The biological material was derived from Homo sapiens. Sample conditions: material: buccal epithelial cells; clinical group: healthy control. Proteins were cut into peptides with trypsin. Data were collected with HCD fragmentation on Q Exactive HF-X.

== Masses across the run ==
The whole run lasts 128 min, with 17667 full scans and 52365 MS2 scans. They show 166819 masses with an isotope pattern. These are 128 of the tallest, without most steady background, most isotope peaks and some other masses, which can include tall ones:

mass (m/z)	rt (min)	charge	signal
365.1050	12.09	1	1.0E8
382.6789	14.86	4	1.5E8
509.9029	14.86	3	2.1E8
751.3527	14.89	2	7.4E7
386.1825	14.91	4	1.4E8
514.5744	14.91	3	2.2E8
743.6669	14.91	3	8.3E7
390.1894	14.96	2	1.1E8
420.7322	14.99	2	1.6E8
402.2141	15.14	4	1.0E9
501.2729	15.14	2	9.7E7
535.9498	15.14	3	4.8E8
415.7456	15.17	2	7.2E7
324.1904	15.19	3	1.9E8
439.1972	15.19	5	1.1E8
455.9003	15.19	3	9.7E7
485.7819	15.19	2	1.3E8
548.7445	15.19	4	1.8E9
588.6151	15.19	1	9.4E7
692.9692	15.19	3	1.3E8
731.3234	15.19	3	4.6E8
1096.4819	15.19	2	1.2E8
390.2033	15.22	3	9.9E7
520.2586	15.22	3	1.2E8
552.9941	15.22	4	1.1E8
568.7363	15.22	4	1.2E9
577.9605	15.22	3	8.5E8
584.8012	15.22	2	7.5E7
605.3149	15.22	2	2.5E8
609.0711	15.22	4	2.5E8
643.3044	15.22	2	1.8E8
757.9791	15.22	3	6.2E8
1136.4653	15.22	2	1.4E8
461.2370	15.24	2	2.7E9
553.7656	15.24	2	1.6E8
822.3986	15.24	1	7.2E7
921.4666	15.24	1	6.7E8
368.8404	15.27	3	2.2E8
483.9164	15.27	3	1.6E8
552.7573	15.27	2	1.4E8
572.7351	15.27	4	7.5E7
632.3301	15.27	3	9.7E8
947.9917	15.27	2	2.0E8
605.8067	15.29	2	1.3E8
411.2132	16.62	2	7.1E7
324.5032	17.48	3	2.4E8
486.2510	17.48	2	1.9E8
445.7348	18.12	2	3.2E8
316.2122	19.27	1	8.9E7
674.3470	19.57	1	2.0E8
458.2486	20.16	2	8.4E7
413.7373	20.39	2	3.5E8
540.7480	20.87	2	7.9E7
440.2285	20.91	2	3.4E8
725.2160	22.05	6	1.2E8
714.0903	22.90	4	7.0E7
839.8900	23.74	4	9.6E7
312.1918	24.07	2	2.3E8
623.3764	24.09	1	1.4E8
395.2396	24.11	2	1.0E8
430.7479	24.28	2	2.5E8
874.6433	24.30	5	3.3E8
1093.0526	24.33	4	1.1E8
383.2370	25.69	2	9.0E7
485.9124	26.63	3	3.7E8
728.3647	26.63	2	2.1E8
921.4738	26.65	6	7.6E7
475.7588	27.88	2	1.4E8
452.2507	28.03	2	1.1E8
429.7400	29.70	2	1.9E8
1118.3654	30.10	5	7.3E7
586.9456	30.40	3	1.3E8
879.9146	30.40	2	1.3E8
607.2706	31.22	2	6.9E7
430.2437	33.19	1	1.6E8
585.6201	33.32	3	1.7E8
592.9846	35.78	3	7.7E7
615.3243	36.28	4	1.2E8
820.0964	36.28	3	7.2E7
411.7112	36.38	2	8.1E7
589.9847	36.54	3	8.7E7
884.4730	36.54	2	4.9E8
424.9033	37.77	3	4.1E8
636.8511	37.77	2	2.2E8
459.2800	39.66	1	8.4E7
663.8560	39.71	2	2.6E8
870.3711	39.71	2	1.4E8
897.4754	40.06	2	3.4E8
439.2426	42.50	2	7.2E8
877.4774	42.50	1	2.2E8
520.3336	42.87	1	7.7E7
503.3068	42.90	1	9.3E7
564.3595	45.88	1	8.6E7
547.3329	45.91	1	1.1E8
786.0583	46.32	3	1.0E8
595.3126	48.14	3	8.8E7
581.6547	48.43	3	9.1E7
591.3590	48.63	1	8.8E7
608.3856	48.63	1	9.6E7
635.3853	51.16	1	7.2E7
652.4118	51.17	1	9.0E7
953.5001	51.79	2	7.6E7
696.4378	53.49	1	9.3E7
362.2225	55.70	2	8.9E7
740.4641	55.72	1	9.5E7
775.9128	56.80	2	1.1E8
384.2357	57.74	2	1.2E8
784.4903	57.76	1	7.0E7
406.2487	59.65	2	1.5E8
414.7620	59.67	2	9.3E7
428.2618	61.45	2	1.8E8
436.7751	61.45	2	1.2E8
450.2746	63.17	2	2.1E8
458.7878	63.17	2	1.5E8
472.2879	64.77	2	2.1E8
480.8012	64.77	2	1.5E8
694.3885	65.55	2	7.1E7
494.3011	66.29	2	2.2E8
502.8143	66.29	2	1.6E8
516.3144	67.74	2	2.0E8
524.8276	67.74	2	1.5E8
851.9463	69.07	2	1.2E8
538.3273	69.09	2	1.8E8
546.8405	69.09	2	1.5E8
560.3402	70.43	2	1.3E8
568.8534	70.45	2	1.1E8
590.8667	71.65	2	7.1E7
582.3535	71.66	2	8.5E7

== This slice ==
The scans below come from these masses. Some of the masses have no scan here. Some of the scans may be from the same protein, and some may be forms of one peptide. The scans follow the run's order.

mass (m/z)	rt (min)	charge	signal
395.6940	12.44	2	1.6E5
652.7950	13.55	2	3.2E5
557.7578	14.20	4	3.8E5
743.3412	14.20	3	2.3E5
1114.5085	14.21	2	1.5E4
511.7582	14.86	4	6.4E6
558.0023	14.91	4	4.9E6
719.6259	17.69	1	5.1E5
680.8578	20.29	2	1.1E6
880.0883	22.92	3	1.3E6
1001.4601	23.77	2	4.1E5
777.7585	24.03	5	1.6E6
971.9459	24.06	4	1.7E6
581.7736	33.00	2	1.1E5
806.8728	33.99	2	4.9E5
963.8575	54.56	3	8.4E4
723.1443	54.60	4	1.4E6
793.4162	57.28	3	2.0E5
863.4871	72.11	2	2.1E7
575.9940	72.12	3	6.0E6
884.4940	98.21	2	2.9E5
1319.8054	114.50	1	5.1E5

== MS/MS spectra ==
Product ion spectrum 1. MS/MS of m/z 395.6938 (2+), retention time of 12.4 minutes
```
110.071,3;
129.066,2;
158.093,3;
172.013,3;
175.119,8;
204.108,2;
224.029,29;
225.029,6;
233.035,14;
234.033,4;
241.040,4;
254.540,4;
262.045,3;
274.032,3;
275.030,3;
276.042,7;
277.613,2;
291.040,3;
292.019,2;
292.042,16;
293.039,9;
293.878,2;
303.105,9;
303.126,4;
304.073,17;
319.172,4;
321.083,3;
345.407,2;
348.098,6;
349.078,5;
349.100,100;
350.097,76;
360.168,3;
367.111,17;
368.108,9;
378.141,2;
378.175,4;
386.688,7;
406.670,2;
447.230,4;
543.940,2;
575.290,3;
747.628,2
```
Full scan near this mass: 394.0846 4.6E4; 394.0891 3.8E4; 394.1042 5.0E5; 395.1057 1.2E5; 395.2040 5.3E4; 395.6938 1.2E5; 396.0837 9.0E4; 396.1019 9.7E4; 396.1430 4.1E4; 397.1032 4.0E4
Suggested sequence: QSQQGSR, 90%
From: Cornulin (CRNN, Q9UBG3)
Explained peaks: 158.093 y1-NH3, 175.119 y1, 319.172 y3, 386.688 precursor-H2O++, 447.230 y4, 575.290 y5

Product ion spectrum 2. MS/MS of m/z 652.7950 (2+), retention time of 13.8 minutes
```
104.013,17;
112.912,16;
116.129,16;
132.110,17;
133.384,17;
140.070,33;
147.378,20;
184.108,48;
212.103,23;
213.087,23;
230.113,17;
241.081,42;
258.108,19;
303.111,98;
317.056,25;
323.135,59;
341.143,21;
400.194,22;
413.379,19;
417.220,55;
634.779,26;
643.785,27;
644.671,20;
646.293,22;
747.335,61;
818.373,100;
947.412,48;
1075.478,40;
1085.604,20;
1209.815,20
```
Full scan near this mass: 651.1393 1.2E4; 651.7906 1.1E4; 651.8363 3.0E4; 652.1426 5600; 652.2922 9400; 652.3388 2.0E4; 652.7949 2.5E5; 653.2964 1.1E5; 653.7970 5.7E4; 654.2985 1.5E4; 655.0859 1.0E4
Suggested sequence: QTQEATNDQNR, 99%
From: Cornulin (CRNN, Q9UBG3)
Explained peaks: 212.103 b2-H2O, 213.087 b2-NH3, 230.113 b2, 258.108 internal-QE, 341.143 b3-NH3, 400.194 y3-NH3, 417.220 y3, 643.785 precursor-H2O++, 646.293 y5, 747.335 y6, 818.373 y7, 947.412 y8, 1075.478 y9

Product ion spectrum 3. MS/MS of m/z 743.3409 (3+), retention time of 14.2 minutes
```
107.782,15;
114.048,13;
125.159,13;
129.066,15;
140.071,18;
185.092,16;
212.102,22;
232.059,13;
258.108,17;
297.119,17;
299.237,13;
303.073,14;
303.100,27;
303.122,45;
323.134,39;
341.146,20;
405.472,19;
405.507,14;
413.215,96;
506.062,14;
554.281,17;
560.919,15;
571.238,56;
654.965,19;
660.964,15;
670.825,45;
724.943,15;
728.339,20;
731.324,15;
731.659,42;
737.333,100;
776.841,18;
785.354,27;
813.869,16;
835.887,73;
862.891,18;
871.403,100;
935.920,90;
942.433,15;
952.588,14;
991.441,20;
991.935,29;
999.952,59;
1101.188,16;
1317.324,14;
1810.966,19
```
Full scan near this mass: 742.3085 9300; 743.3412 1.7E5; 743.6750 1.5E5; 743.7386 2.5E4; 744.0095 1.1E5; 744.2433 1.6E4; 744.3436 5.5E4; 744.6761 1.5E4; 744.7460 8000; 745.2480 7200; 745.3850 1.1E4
Suggested sequence: QTQEATNDQNRGTETHGQGR, 90%
From: Cornulin (CRNN, Q9UBG3)
Explained peaks: 212.102 b2-H2O, 258.108 internal-QE, 341.146 b3-NH3, 554.281 y5, 670.825 y12++, 728.339 y13++, 737.333 precursor-H2O+++, 776.841 y14-NH3++, 785.354 y14++, 835.887 y15++, 862.891 y16-NH3++, 871.403 y16++, 935.920 y17++, 942.433 y9, 991.441 y18-NH3++, 991.935 y18-NH3++ iso1, 999.952 y18++

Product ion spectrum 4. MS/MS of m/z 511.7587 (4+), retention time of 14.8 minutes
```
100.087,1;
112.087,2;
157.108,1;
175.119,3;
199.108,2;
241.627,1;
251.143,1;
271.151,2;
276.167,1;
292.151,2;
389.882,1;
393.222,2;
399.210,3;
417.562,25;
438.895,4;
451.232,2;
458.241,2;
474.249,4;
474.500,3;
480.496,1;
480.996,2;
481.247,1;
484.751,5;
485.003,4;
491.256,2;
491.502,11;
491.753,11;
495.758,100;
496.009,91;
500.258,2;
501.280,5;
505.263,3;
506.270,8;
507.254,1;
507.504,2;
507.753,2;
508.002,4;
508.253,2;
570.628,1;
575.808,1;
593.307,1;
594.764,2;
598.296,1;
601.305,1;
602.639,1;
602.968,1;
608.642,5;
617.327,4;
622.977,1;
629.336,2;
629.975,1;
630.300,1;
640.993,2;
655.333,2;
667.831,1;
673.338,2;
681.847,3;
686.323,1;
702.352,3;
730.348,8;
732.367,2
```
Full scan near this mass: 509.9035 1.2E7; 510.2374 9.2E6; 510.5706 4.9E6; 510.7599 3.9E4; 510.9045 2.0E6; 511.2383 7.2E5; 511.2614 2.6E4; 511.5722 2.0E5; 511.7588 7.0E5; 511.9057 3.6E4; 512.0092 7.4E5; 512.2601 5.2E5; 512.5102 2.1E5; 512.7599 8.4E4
Suggested sequence: RNQTTEM[+15.9949]RPERQPQTR, 90%
From: Cornulin (CRNN, Q9UBG3)
Explained peaks: 112.087 immonium R-NH3, 157.108 y1-H2O, 175.119 y1, 241.627 b4-H2O++, 251.143 y4++, 271.151 b2, 276.167 y2, 292.151 b5-H2O++, 389.882 y9+++, 393.222 y6++, 399.210 b3, 438.895 y10+++, 495.758 precursor-CH4SO++++, 496.009 precursor-CH4SO++++ iso1, 500.258 b4, 501.280 y4, 506.270 y8++, 507.254 precursor-H2O++++, 507.504 precursor-NH3++++, 507.753 precursor-NH3++++ iso1, 508.002 precursor-NH3++++ iso2, 508.253 precursor-NH3++++ iso3, 575.808 y9-NH3++, 601.305 b5, 629.336 y5, 629.975 y15+++, 702.352 a6, 730.348 b6

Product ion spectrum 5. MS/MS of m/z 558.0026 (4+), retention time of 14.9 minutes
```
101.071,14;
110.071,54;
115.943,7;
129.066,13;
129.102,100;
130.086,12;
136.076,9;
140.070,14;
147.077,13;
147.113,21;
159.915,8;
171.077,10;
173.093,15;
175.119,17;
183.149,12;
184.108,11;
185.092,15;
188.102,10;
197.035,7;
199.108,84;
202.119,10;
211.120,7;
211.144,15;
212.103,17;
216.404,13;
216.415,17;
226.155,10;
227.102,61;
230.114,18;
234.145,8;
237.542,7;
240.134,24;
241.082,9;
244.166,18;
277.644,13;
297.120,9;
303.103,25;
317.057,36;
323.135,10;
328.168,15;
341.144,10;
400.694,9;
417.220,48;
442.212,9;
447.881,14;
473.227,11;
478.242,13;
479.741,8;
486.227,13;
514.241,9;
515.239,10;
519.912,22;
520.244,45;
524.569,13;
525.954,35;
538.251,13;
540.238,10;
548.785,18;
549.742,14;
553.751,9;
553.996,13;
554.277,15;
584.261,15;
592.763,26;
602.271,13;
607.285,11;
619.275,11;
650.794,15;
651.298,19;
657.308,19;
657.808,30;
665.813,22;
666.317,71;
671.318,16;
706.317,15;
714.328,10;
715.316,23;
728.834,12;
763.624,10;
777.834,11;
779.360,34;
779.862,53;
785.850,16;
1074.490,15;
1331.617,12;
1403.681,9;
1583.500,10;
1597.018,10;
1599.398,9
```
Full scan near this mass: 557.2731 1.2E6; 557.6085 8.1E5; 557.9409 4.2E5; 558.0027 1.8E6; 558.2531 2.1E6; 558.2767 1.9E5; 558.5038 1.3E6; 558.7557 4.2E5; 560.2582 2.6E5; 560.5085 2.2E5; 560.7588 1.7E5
Compared with scan 3, this peptide measures about 0.98 Da heavier. Shared peaks include scan 3's y5. Moved by the same mass, divided by the ion's charge: that scan's y12++ to 671.318, y13++ to 728.834, y14++ to 785.850.
Suggested sequence: QTQEATNDQN[+0.9840]RGTETHGQGR, 80%
From: Cornulin (CRNN, Q9UBG3), if the peptide is right
Explained peaks: 101.071 a1, 110.071 immonium H, 175.119 y1, 202.119 a2, 212.103 b2-H2O, 230.114 b2, 277.644 y5++, 328.168 y6++, 341.144 b3-NH3, 417.220 y4, 447.881 y12+++, 486.227 y13+++, 540.238 b5-H2O, 553.751 precursor-NH3++++, 553.996 precursor-NH3++++ iso1, 554.277 y5, 607.285 y11++, 671.318 y12++, 728.834 y13++, 785.850 y14++

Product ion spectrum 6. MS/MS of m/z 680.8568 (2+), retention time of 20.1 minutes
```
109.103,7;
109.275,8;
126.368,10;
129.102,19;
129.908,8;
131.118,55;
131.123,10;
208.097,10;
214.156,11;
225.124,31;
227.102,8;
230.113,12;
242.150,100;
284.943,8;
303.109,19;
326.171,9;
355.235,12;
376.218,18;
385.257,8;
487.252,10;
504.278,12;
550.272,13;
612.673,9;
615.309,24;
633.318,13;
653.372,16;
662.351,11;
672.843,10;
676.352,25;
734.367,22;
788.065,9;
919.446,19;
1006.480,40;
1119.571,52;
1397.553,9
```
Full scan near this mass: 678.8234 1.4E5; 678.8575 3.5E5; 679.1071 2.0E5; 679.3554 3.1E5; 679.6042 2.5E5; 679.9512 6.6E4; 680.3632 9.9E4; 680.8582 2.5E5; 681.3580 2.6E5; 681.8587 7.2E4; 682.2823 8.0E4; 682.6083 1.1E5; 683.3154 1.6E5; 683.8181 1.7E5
Suggested sequence: IQLSGQTEQTQK, 99%
From: Cornulin (CRNN, Q9UBG3)
Explained peaks: 129.102 y1-H2O, 214.156 a2, 225.124 b2-NH3, 230.113 internal-QT, 242.150 b2, 355.235 b3, 376.218 y3, 487.252 y4-NH3, 504.278 y4, 615.309 y5-H2O, 633.318 y5, 734.367 y6, 919.446 y8, 1006.480 y9, 1119.571 y10

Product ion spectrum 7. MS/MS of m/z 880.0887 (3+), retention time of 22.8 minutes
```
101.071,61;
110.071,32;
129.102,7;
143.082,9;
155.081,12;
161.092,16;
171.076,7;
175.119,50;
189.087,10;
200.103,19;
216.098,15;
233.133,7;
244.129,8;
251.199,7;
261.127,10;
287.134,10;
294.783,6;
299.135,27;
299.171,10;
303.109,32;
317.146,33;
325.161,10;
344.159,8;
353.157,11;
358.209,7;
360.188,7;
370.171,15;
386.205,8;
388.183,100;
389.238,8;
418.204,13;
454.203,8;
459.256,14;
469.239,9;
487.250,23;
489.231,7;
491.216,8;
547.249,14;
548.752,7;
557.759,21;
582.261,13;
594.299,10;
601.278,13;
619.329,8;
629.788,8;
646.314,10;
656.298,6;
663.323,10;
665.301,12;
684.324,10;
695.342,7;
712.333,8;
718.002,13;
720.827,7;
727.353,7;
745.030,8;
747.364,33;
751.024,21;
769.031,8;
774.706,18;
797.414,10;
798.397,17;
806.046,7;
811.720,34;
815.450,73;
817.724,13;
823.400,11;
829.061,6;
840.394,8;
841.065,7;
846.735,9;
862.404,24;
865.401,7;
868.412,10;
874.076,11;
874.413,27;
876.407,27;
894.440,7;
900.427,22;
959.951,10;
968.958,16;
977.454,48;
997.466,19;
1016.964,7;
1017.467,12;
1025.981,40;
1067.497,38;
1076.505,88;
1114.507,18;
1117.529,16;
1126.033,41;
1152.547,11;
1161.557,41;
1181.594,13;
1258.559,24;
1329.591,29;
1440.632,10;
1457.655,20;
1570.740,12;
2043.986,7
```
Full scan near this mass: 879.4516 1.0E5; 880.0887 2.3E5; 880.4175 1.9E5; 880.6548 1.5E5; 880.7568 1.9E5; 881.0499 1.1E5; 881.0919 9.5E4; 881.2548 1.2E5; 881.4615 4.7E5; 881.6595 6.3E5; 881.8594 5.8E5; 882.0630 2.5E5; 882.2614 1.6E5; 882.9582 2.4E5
Suggested sequence: TSQAVTGGHTQIQAGSHTETVEQDR, 99%
From: Cornulin (CRNN, Q9UBG3)
Explained peaks: 101.071 immonium Q, 110.071 immonium H, 161.092 a2, 171.076 b2-H2O, 175.119 y1, 189.087 b2, 200.103 internal-QA, 216.098 internal-SQ, 287.134 internal-SQA, 299.135 b3-H2O, 299.171 internal-QAV, 317.146 b3, 344.159 internal-QAGS, 353.157 internal-TGGH, 360.188 a4, 370.171 b4-H2O, 386.205 internal-SQAV, 388.183 b4, 418.204 y3, 459.256 a5, 469.239 b5-H2O, 487.250 b5, 489.231 y8++, 547.249 y4, 548.752 y9-H2O++, 557.759 y9++, 601.278 y10++, 629.788 y11++, 646.314 y5, 656.298 y12-H2O++, 665.301 y12++, 684.324 b8-H2O, 720.827 y13-NH3++, 747.364 y6, 774.706 y22+++, 874.076 precursor-H2O+++, 874.413 precursor-NH3+++, 876.407 y7, 900.427 y16++, 959.951 y17-H2O++, 968.958 y17++, 977.454 y8, 997.466 y18++, 1016.964 y19-H2O++, 1017.467 y19-NH3++, 1025.981 y19++, 1067.497 y20-H2O++, 1076.505 y20++, 1114.507 y9, 1117.529 y21-NH3++, 1126.033 y21++, 1152.547 y22-H2O++, 1161.557 y22++, 1181.594 b12, 1258.559 y11, 1329.591 y12, 1440.632 y13-NH3, 1457.655 y13, 1570.740 y14

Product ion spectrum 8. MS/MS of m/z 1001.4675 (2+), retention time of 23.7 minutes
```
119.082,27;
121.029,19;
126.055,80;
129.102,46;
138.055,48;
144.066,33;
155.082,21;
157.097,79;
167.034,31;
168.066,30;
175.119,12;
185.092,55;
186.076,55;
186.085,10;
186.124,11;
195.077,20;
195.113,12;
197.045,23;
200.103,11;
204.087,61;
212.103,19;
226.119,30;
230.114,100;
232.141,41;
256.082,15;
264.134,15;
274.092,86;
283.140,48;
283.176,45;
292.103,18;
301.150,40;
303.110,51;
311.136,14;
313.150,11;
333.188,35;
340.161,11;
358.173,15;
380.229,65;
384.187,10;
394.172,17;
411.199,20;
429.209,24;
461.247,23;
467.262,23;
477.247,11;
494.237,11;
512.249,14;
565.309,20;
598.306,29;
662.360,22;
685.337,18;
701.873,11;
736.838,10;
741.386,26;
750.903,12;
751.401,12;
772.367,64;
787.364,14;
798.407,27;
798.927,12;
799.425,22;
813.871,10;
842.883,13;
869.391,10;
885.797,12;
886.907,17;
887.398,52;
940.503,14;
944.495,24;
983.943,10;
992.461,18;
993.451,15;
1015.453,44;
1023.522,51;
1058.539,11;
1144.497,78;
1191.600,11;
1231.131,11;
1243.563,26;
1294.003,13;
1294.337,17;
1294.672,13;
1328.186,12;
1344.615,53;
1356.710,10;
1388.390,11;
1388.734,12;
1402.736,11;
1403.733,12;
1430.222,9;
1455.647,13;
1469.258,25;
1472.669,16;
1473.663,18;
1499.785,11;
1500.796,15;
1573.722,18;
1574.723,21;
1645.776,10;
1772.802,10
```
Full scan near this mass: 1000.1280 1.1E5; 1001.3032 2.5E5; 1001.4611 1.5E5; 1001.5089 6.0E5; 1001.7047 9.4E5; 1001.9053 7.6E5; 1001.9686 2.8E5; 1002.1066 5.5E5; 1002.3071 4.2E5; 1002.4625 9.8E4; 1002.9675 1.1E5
Suggested sequence: TQAGATQTVEQDSSHQTGR, 99%
From: Cornulin (CRNN, Q9UBG3)
Explained peaks: 175.119 y1, 200.103 internal-AGA, 212.103 b2-H2O, 230.114 b2, 232.141 y2, 283.140 b3-H2O, 301.150 b3, 333.188 y3, 340.161 b4-H2O, 358.173 b4, 411.199 b5-H2O, 429.209 b5, 461.247 y4, 512.249 b6-H2O, 598.306 y5, 685.337 y6, 736.838 y13++, 772.367 y7, 787.364 y14++, 813.871 y15-H2O++, 842.883 y16-NH3++, 869.391 y8-H2O, 886.907 y17++, 887.398 y8, 992.461 precursor-H2O++, 1015.453 y9, 1144.497 y10, 1243.563 y11, 1344.615 y12, 1455.647 y13-NH3, 1472.669 y13, 1473.663 y13 iso1, 1573.722 y14, 1574.723 y14 iso1, 1772.802 y17

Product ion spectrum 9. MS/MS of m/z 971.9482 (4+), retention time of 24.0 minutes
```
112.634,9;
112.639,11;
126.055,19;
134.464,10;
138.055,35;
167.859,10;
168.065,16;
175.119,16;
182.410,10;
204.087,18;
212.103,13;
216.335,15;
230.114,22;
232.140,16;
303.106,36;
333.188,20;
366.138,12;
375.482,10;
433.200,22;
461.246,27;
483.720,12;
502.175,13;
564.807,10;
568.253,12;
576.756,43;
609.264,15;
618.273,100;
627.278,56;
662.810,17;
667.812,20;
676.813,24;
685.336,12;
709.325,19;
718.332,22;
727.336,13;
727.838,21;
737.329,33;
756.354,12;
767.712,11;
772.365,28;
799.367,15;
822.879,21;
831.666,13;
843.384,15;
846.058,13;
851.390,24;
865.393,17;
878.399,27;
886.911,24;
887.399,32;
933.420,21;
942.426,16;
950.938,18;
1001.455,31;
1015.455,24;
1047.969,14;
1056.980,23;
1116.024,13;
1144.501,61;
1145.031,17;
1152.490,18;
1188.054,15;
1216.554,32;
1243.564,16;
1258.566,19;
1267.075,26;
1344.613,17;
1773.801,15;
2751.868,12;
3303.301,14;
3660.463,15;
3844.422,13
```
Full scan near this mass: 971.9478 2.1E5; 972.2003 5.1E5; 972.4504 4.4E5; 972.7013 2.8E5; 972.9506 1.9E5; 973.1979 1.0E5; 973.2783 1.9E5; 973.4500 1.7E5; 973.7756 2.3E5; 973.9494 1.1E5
Relative to scan 8, this peptide measures about 1882.84 Da heavier. Shared peaks include scan 8's y6, y7, y8, y9, y10, y11, y12 and y17++.
Suggested sequence: EQDRAHQTGETVTGSGTQTQAGATQTVEQDSSHQTGR, 99%
From: Cornulin (CRNN, Q9UBG3)
Explained peaks: 175.119 y1, 230.114 a2, 232.140 y2, 333.188 y3, 433.200 b7++, 461.246 y4, 483.720 b8++, 576.756 b10++, 618.273 b11-H2O++, 627.278 b11++, 667.812 b12-H2O++, 676.813 b12++, 685.336 y6, 718.332 b13-H2O++, 727.336 b13++, 727.838 y13-H2O++, 737.329 b6, 772.365 y7, 799.367 b15++, 822.879 y15++, 851.390 y16++, 865.393 b7, 878.399 b17++, 886.911 y17++, 887.399 y8, 933.420 b18-H2O++, 942.426 b18++, 950.938 y18++, 1001.455 y19++, 1015.455 y9, 1047.969 b20-H2O++, 1056.980 b20++, 1116.024 y21++, 1144.501 y10, 1152.490 b10, 1188.054 y23++, 1216.554 y24++, 1243.564 y11, 1258.566 y25-NH3++, 1267.075 y25++, 1344.613 y12

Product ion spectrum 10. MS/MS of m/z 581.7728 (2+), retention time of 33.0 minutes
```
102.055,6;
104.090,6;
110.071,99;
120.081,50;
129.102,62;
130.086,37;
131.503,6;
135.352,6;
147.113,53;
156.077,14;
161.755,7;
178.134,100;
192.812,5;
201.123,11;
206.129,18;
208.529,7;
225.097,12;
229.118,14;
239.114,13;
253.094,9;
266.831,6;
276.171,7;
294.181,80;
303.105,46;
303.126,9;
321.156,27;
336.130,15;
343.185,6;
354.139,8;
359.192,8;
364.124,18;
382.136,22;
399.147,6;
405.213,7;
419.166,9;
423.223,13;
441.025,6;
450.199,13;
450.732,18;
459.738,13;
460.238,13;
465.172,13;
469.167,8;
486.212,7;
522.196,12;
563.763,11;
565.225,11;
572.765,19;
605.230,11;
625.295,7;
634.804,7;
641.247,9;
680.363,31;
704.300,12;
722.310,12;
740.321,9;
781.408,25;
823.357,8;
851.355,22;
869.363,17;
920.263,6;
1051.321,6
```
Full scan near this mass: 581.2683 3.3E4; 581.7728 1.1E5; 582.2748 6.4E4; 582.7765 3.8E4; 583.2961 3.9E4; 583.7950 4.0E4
Suggested sequence: EDHTGTVEFK, 99%
From: Cornulin (CRNN, Q9UBG3)
Explained peaks: 102.055 a1, 110.071 immonium H, 120.081 immonium F, 129.102 y1-H2O, 130.086 y1-NH3, 147.113 y1, 201.123 internal-TV, 225.097 internal-DH-CO, 229.118 internal-VE, 239.114 internal-HT, 253.094 internal-DH, 276.171 y2-H2O, 294.181 y2, 354.139 a3, 359.192 internal-TGTV, 364.124 b3-H2O, 382.136 b3, 405.213 y3-H2O, 423.223 y3, 450.732 y8-H2O++, 459.738 y8++, 460.238 y8++ iso1, 465.172 b4-H2O, 522.196 b5-H2O, 572.765 precursor-H2O++, 641.247 b6, 680.363 y6, 722.310 b7-H2O, 740.321 b7, 781.408 y7, 851.355 b8-H2O, 869.363 b8

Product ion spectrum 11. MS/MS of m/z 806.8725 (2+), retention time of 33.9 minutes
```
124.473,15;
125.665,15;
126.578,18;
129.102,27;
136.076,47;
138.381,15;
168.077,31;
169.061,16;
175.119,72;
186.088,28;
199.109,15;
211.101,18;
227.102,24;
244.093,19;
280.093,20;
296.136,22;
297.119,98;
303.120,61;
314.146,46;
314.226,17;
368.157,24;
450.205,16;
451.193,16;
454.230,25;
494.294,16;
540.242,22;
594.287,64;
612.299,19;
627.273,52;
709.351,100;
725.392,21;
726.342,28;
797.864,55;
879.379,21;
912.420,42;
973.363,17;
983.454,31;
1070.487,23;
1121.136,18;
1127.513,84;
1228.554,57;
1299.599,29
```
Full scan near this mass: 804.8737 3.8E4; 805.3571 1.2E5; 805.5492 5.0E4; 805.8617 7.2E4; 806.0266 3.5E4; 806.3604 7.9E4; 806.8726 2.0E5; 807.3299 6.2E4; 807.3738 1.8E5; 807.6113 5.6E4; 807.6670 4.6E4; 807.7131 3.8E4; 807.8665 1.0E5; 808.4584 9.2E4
Suggested sequence: QGQATGSAWVSSYDR, 99%
From: Cornulin (CRNN, Q9UBG3)
Explained peaks: 136.076 immonium Y, 168.077 b2-H2O, 169.061 b2-NH3, 175.119 y1, 186.088 b2, 296.136 b3-H2O, 297.119 b3-NH3, 314.146 b3, 368.157 b4-NH3, 540.242 y4, 627.273 y5, 726.342 y6, 797.864 precursor-H2O++, 912.420 y7, 983.454 y8, 1070.487 y9, 1127.513 y10, 1228.554 y11, 1299.599 y12

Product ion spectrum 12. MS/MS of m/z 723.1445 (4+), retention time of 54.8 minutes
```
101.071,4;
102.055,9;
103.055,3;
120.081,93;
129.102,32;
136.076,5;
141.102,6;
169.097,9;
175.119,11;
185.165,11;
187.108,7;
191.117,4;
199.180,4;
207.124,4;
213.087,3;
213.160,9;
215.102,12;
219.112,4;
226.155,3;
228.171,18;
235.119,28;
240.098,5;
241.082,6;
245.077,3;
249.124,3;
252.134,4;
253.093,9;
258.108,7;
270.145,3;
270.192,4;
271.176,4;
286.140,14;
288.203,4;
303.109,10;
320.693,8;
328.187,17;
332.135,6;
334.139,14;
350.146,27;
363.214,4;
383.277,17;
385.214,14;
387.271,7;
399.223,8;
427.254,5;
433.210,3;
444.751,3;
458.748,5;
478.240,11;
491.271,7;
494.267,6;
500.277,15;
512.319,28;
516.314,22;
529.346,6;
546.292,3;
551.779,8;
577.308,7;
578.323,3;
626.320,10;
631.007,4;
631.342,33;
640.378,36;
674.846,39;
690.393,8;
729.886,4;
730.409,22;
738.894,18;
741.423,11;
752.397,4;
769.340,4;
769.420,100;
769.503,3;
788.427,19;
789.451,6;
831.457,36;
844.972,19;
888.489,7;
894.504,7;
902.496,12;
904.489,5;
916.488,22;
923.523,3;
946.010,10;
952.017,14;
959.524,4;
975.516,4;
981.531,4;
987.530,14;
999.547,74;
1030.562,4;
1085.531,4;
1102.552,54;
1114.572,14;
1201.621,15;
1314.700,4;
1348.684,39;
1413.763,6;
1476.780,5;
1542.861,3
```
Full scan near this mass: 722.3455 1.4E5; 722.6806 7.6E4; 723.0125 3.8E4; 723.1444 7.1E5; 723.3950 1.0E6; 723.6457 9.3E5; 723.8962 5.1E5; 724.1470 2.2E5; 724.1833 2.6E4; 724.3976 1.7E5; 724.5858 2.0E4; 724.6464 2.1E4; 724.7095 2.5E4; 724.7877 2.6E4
Suggested sequence: RLLEQEFADVIVKPHDPATVDEVLR, 99%
From: Cornulin (CRNN, Q9UBG3)
Explained peaks: 101.071 immonium Q, 102.055 immonium E, 120.081 immonium F, 141.102 internal-PA-CO, 169.097 internal-PA, 175.119 y1, 185.165 internal-VI-CO, 187.108 internal-DV-CO, 191.117 internal-FA-CO, 207.124 internal-PH-CO, 213.087 internal-DP, 213.160 internal-VI, 215.102 internal-DV, 219.112 internal-FA, 226.155 internal-KP, 228.171 internal-VK, 235.119 internal-PH, 240.098 internal-EQ-H2O, 245.077 internal-DE, 252.134 internal-PAT-H2O, 253.093 internal-HD, 258.108 internal-EQ, 270.145 internal-PAT, 270.192 b2, 271.176 y2-NH3, 286.140 internal-ADV, 288.203 y2, 320.693 b5++, 328.187 internal-DVI, 334.139 internal-FAD, 350.146 internal-PHD, 363.214 internal-KPH, 383.277 b3, 385.214 b6++, 387.271 y3, 399.223 internal-ADVI, 427.254 internal-DVIV, 433.210 internal-FADV, 458.748 b7++, 478.240 internal-KPHD, 491.271 y9-H2O++, 494.267 b8++, 500.277 y9++, 512.319 b4, 516.314 y4, 551.779 b9++, 626.320 y11++, 631.007 b16+++, 631.342 y5, 640.378 b5, 674.846 y12++, 729.886 y13-H2O++, 730.409 y6, 738.894 y13++, 741.423 a6, 752.397 b6-NH3, 769.420 b6, 788.427 y14++, 831.457 y7, 844.972 y15++, 888.489 b15++, 894.504 y16++, 902.496 y8, 916.488 b7, 946.010 b16++, 952.017 y17++, 981.531 y9-H2O, 987.530 b8, 999.547 y9, 1085.531 b9-NH3, 1102.552 b9, 1114.572 y10, 1201.621 b10, 1314.700 b11, 1348.684 y12, 1413.763 b12, 1476.780 y13

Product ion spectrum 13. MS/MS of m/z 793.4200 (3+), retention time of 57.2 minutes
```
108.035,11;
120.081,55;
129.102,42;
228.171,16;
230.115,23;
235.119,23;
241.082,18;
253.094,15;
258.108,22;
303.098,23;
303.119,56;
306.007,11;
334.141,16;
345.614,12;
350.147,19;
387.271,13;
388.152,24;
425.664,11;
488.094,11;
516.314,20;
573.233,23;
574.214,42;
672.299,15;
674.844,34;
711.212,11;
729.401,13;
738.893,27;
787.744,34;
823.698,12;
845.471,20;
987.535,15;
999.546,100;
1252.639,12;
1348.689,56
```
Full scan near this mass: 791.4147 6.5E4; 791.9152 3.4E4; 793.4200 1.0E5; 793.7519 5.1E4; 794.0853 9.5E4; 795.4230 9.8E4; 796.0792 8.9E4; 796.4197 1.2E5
Against scan 12, the neutral mass is about 511.31 Da lighter. Shared peaks include that scan's y3, y4, y9, y12, y12++ and y13++. Moved by the same mass: scan 12's b6 to 258.108 (b2 here).
Suggested sequence: QEFADVIVKPHDPATVDEVLR, 90%
From: Cornulin (CRNN, Q9UBG3)
Explained peaks: 120.081 immonium F, 228.171 internal-VK, 230.115 a2, 235.119 internal-PH, 241.082 b2-NH3, 253.094 internal-HD, 258.108 b2, 334.141 internal-FAD, 350.147 internal-PHD, 387.271 y3, 388.152 b3-NH3, 516.314 y4, 573.233 b5-H2O, 574.214 b5-NH3, 672.299 b6-H2O, 674.844 y12++, 738.893 y13++, 787.744 precursor-NH3+++, 987.535 y18++, 999.546 y9, 1348.689 y12

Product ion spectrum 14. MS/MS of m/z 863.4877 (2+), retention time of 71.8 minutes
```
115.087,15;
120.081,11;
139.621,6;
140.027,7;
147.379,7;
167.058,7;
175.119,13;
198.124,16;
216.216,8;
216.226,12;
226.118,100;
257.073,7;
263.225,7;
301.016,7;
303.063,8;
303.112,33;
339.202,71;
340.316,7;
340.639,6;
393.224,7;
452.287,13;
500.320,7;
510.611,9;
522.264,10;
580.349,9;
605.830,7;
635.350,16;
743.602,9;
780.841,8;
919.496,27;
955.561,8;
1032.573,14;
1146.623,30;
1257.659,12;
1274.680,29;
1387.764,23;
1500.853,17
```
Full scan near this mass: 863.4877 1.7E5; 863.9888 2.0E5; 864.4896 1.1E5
Suggested sequence: PQLLQNINGIIEAFR, 99%
From: Cornulin (CRNN, Q9UBG3)
Explained peaks: 120.081 immonium F, 175.119 y1, 198.124 a2, 226.118 b2, 339.202 b3, 393.224 y3, 452.287 b4, 522.264 y4, 580.349 b5, 635.350 y5, 919.496 y8, 1032.573 y9, 1146.623 y10, 1257.659 y11-NH3, 1274.680 y11, 1387.764 y12, 1500.853 y13

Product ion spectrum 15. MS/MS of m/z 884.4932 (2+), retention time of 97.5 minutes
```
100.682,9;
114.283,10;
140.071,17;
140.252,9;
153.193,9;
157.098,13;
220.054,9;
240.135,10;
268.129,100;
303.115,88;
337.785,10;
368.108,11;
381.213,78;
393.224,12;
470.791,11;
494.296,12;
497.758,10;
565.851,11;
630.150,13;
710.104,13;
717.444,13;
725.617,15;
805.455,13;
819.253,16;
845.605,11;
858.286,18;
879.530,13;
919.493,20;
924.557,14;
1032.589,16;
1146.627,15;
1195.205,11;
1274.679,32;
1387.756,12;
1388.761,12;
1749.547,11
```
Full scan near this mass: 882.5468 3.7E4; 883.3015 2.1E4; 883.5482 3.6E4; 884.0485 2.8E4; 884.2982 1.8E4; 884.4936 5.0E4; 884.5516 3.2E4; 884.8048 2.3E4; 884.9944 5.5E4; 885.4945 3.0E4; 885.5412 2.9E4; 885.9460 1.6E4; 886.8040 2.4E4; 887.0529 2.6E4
Against scan 14, the neutral mass is about 42.01 Da heavier. Recurring here: scan 14's y3, y8, y9, y10, y11 and y12. Shifted by that mass: scan 14's b2 to 268.129, b3 to 381.213, b4 to 494.296.
Suggested sequence: [+42.0106]-PQLLQNINGIIEAFR, 99%
From: Cornulin (CRNN, Q9UBG3)
Explained peaks: 140.071 b1, 240.135 a2, 268.129 b2, 381.213 b3, 393.224 y3, 494.296 b4, 805.455 y7, 919.493 y8, 1032.589 y9, 1146.627 y10, 1274.679 y11, 1387.756 y12, 1388.761 y12 iso1

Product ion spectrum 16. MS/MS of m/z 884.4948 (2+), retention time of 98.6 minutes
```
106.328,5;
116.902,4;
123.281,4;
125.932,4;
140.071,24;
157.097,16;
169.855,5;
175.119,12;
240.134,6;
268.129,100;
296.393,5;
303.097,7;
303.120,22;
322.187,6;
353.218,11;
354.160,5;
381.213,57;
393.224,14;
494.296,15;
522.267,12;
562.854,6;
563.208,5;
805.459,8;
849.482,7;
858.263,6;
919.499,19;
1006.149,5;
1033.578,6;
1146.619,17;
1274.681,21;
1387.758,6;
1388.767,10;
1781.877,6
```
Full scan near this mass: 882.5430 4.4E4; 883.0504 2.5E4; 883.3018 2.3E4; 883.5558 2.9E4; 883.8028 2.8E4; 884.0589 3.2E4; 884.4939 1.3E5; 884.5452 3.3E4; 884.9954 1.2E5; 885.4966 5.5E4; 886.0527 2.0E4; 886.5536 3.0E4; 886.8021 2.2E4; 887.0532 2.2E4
The same precursor as scan 15. Shared peaks include scan 15's b3, b4, y3, y7, y8, y10, y11 and y12.
Suggested sequence: [+42.0106]-PQLLQNINGIIEAFR, 99%
From: Cornulin (CRNN, Q9UBG3)
Explained peaks: 140.071 b1, 175.119 y1, 240.134 a2, 268.129 b2, 322.187 y2, 353.218 a3, 381.213 b3, 393.224 y3, 494.296 b4, 522.267 y4, 805.459 y7, 849.482 b7, 919.499 y8, 1146.619 y10, 1274.681 y11, 1387.758 y12, 1388.767 y12 iso1

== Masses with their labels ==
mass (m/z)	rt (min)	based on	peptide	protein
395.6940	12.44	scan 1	QSQQGSR	CRNN
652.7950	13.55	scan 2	QTQEATNDQNR	CRNN
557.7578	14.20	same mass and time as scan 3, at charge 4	QTQEATNDQNRGTETHGQGR	CRNN
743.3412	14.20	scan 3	QTQEATNDQNRGTETHGQGR	CRNN
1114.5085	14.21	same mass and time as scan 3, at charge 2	QTQEATNDQNRGTETHGQGR	CRNN
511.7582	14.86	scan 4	RNQTTEM[+15.9949]RPERQPQTR	CRNN
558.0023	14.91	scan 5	QTQEATNDQN[+0.9840]RGTETHGQGR (uncertain)	CRNN, if the peptide is right
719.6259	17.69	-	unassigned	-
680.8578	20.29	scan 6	IQLSGQTEQTQK	CRNN
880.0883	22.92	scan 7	TSQAVTGGHTQIQAGSHTETVEQDR	CRNN
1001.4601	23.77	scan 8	TQAGATQTVEQDSSHQTGR	CRNN
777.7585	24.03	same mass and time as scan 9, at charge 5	EQDRAHQTGETVTGSGTQTQAGATQTVEQDSSHQTGR	CRNN
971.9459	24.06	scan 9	EQDRAHQTGETVTGSGTQTQAGATQTVEQDSSHQTGR	CRNN
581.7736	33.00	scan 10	EDHTGTVEFK	CRNN
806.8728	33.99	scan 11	QGQATGSAWVSSYDR	CRNN
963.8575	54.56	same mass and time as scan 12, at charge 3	RLLEQEFADVIVKPHDPATVDEVLR	CRNN
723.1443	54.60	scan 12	RLLEQEFADVIVKPHDPATVDEVLR	CRNN
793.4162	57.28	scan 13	QEFADVIVKPHDPATVDEVLR	CRNN
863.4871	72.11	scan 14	PQLLQNINGIIEAFR	CRNN
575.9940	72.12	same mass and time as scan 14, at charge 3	PQLLQNINGIIEAFR	CRNN
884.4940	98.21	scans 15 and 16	[+42.0106]-PQLLQNINGIIEAFR	CRNN
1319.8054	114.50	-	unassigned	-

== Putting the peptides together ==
- Scans 1, 2, 3, 4, 6, 7, 8, 9, 10, 11, 12, 13, 14, 15 and 16: 13 peptides of Cornulin (CRNN, Q9UBG3). These scans cover residues 2-16, 35-59, 63-72, 139-145, 155-169, 183-194, 200-252, 256-275 and 338-362 of its 495 residues. Scan 5 may belong here too.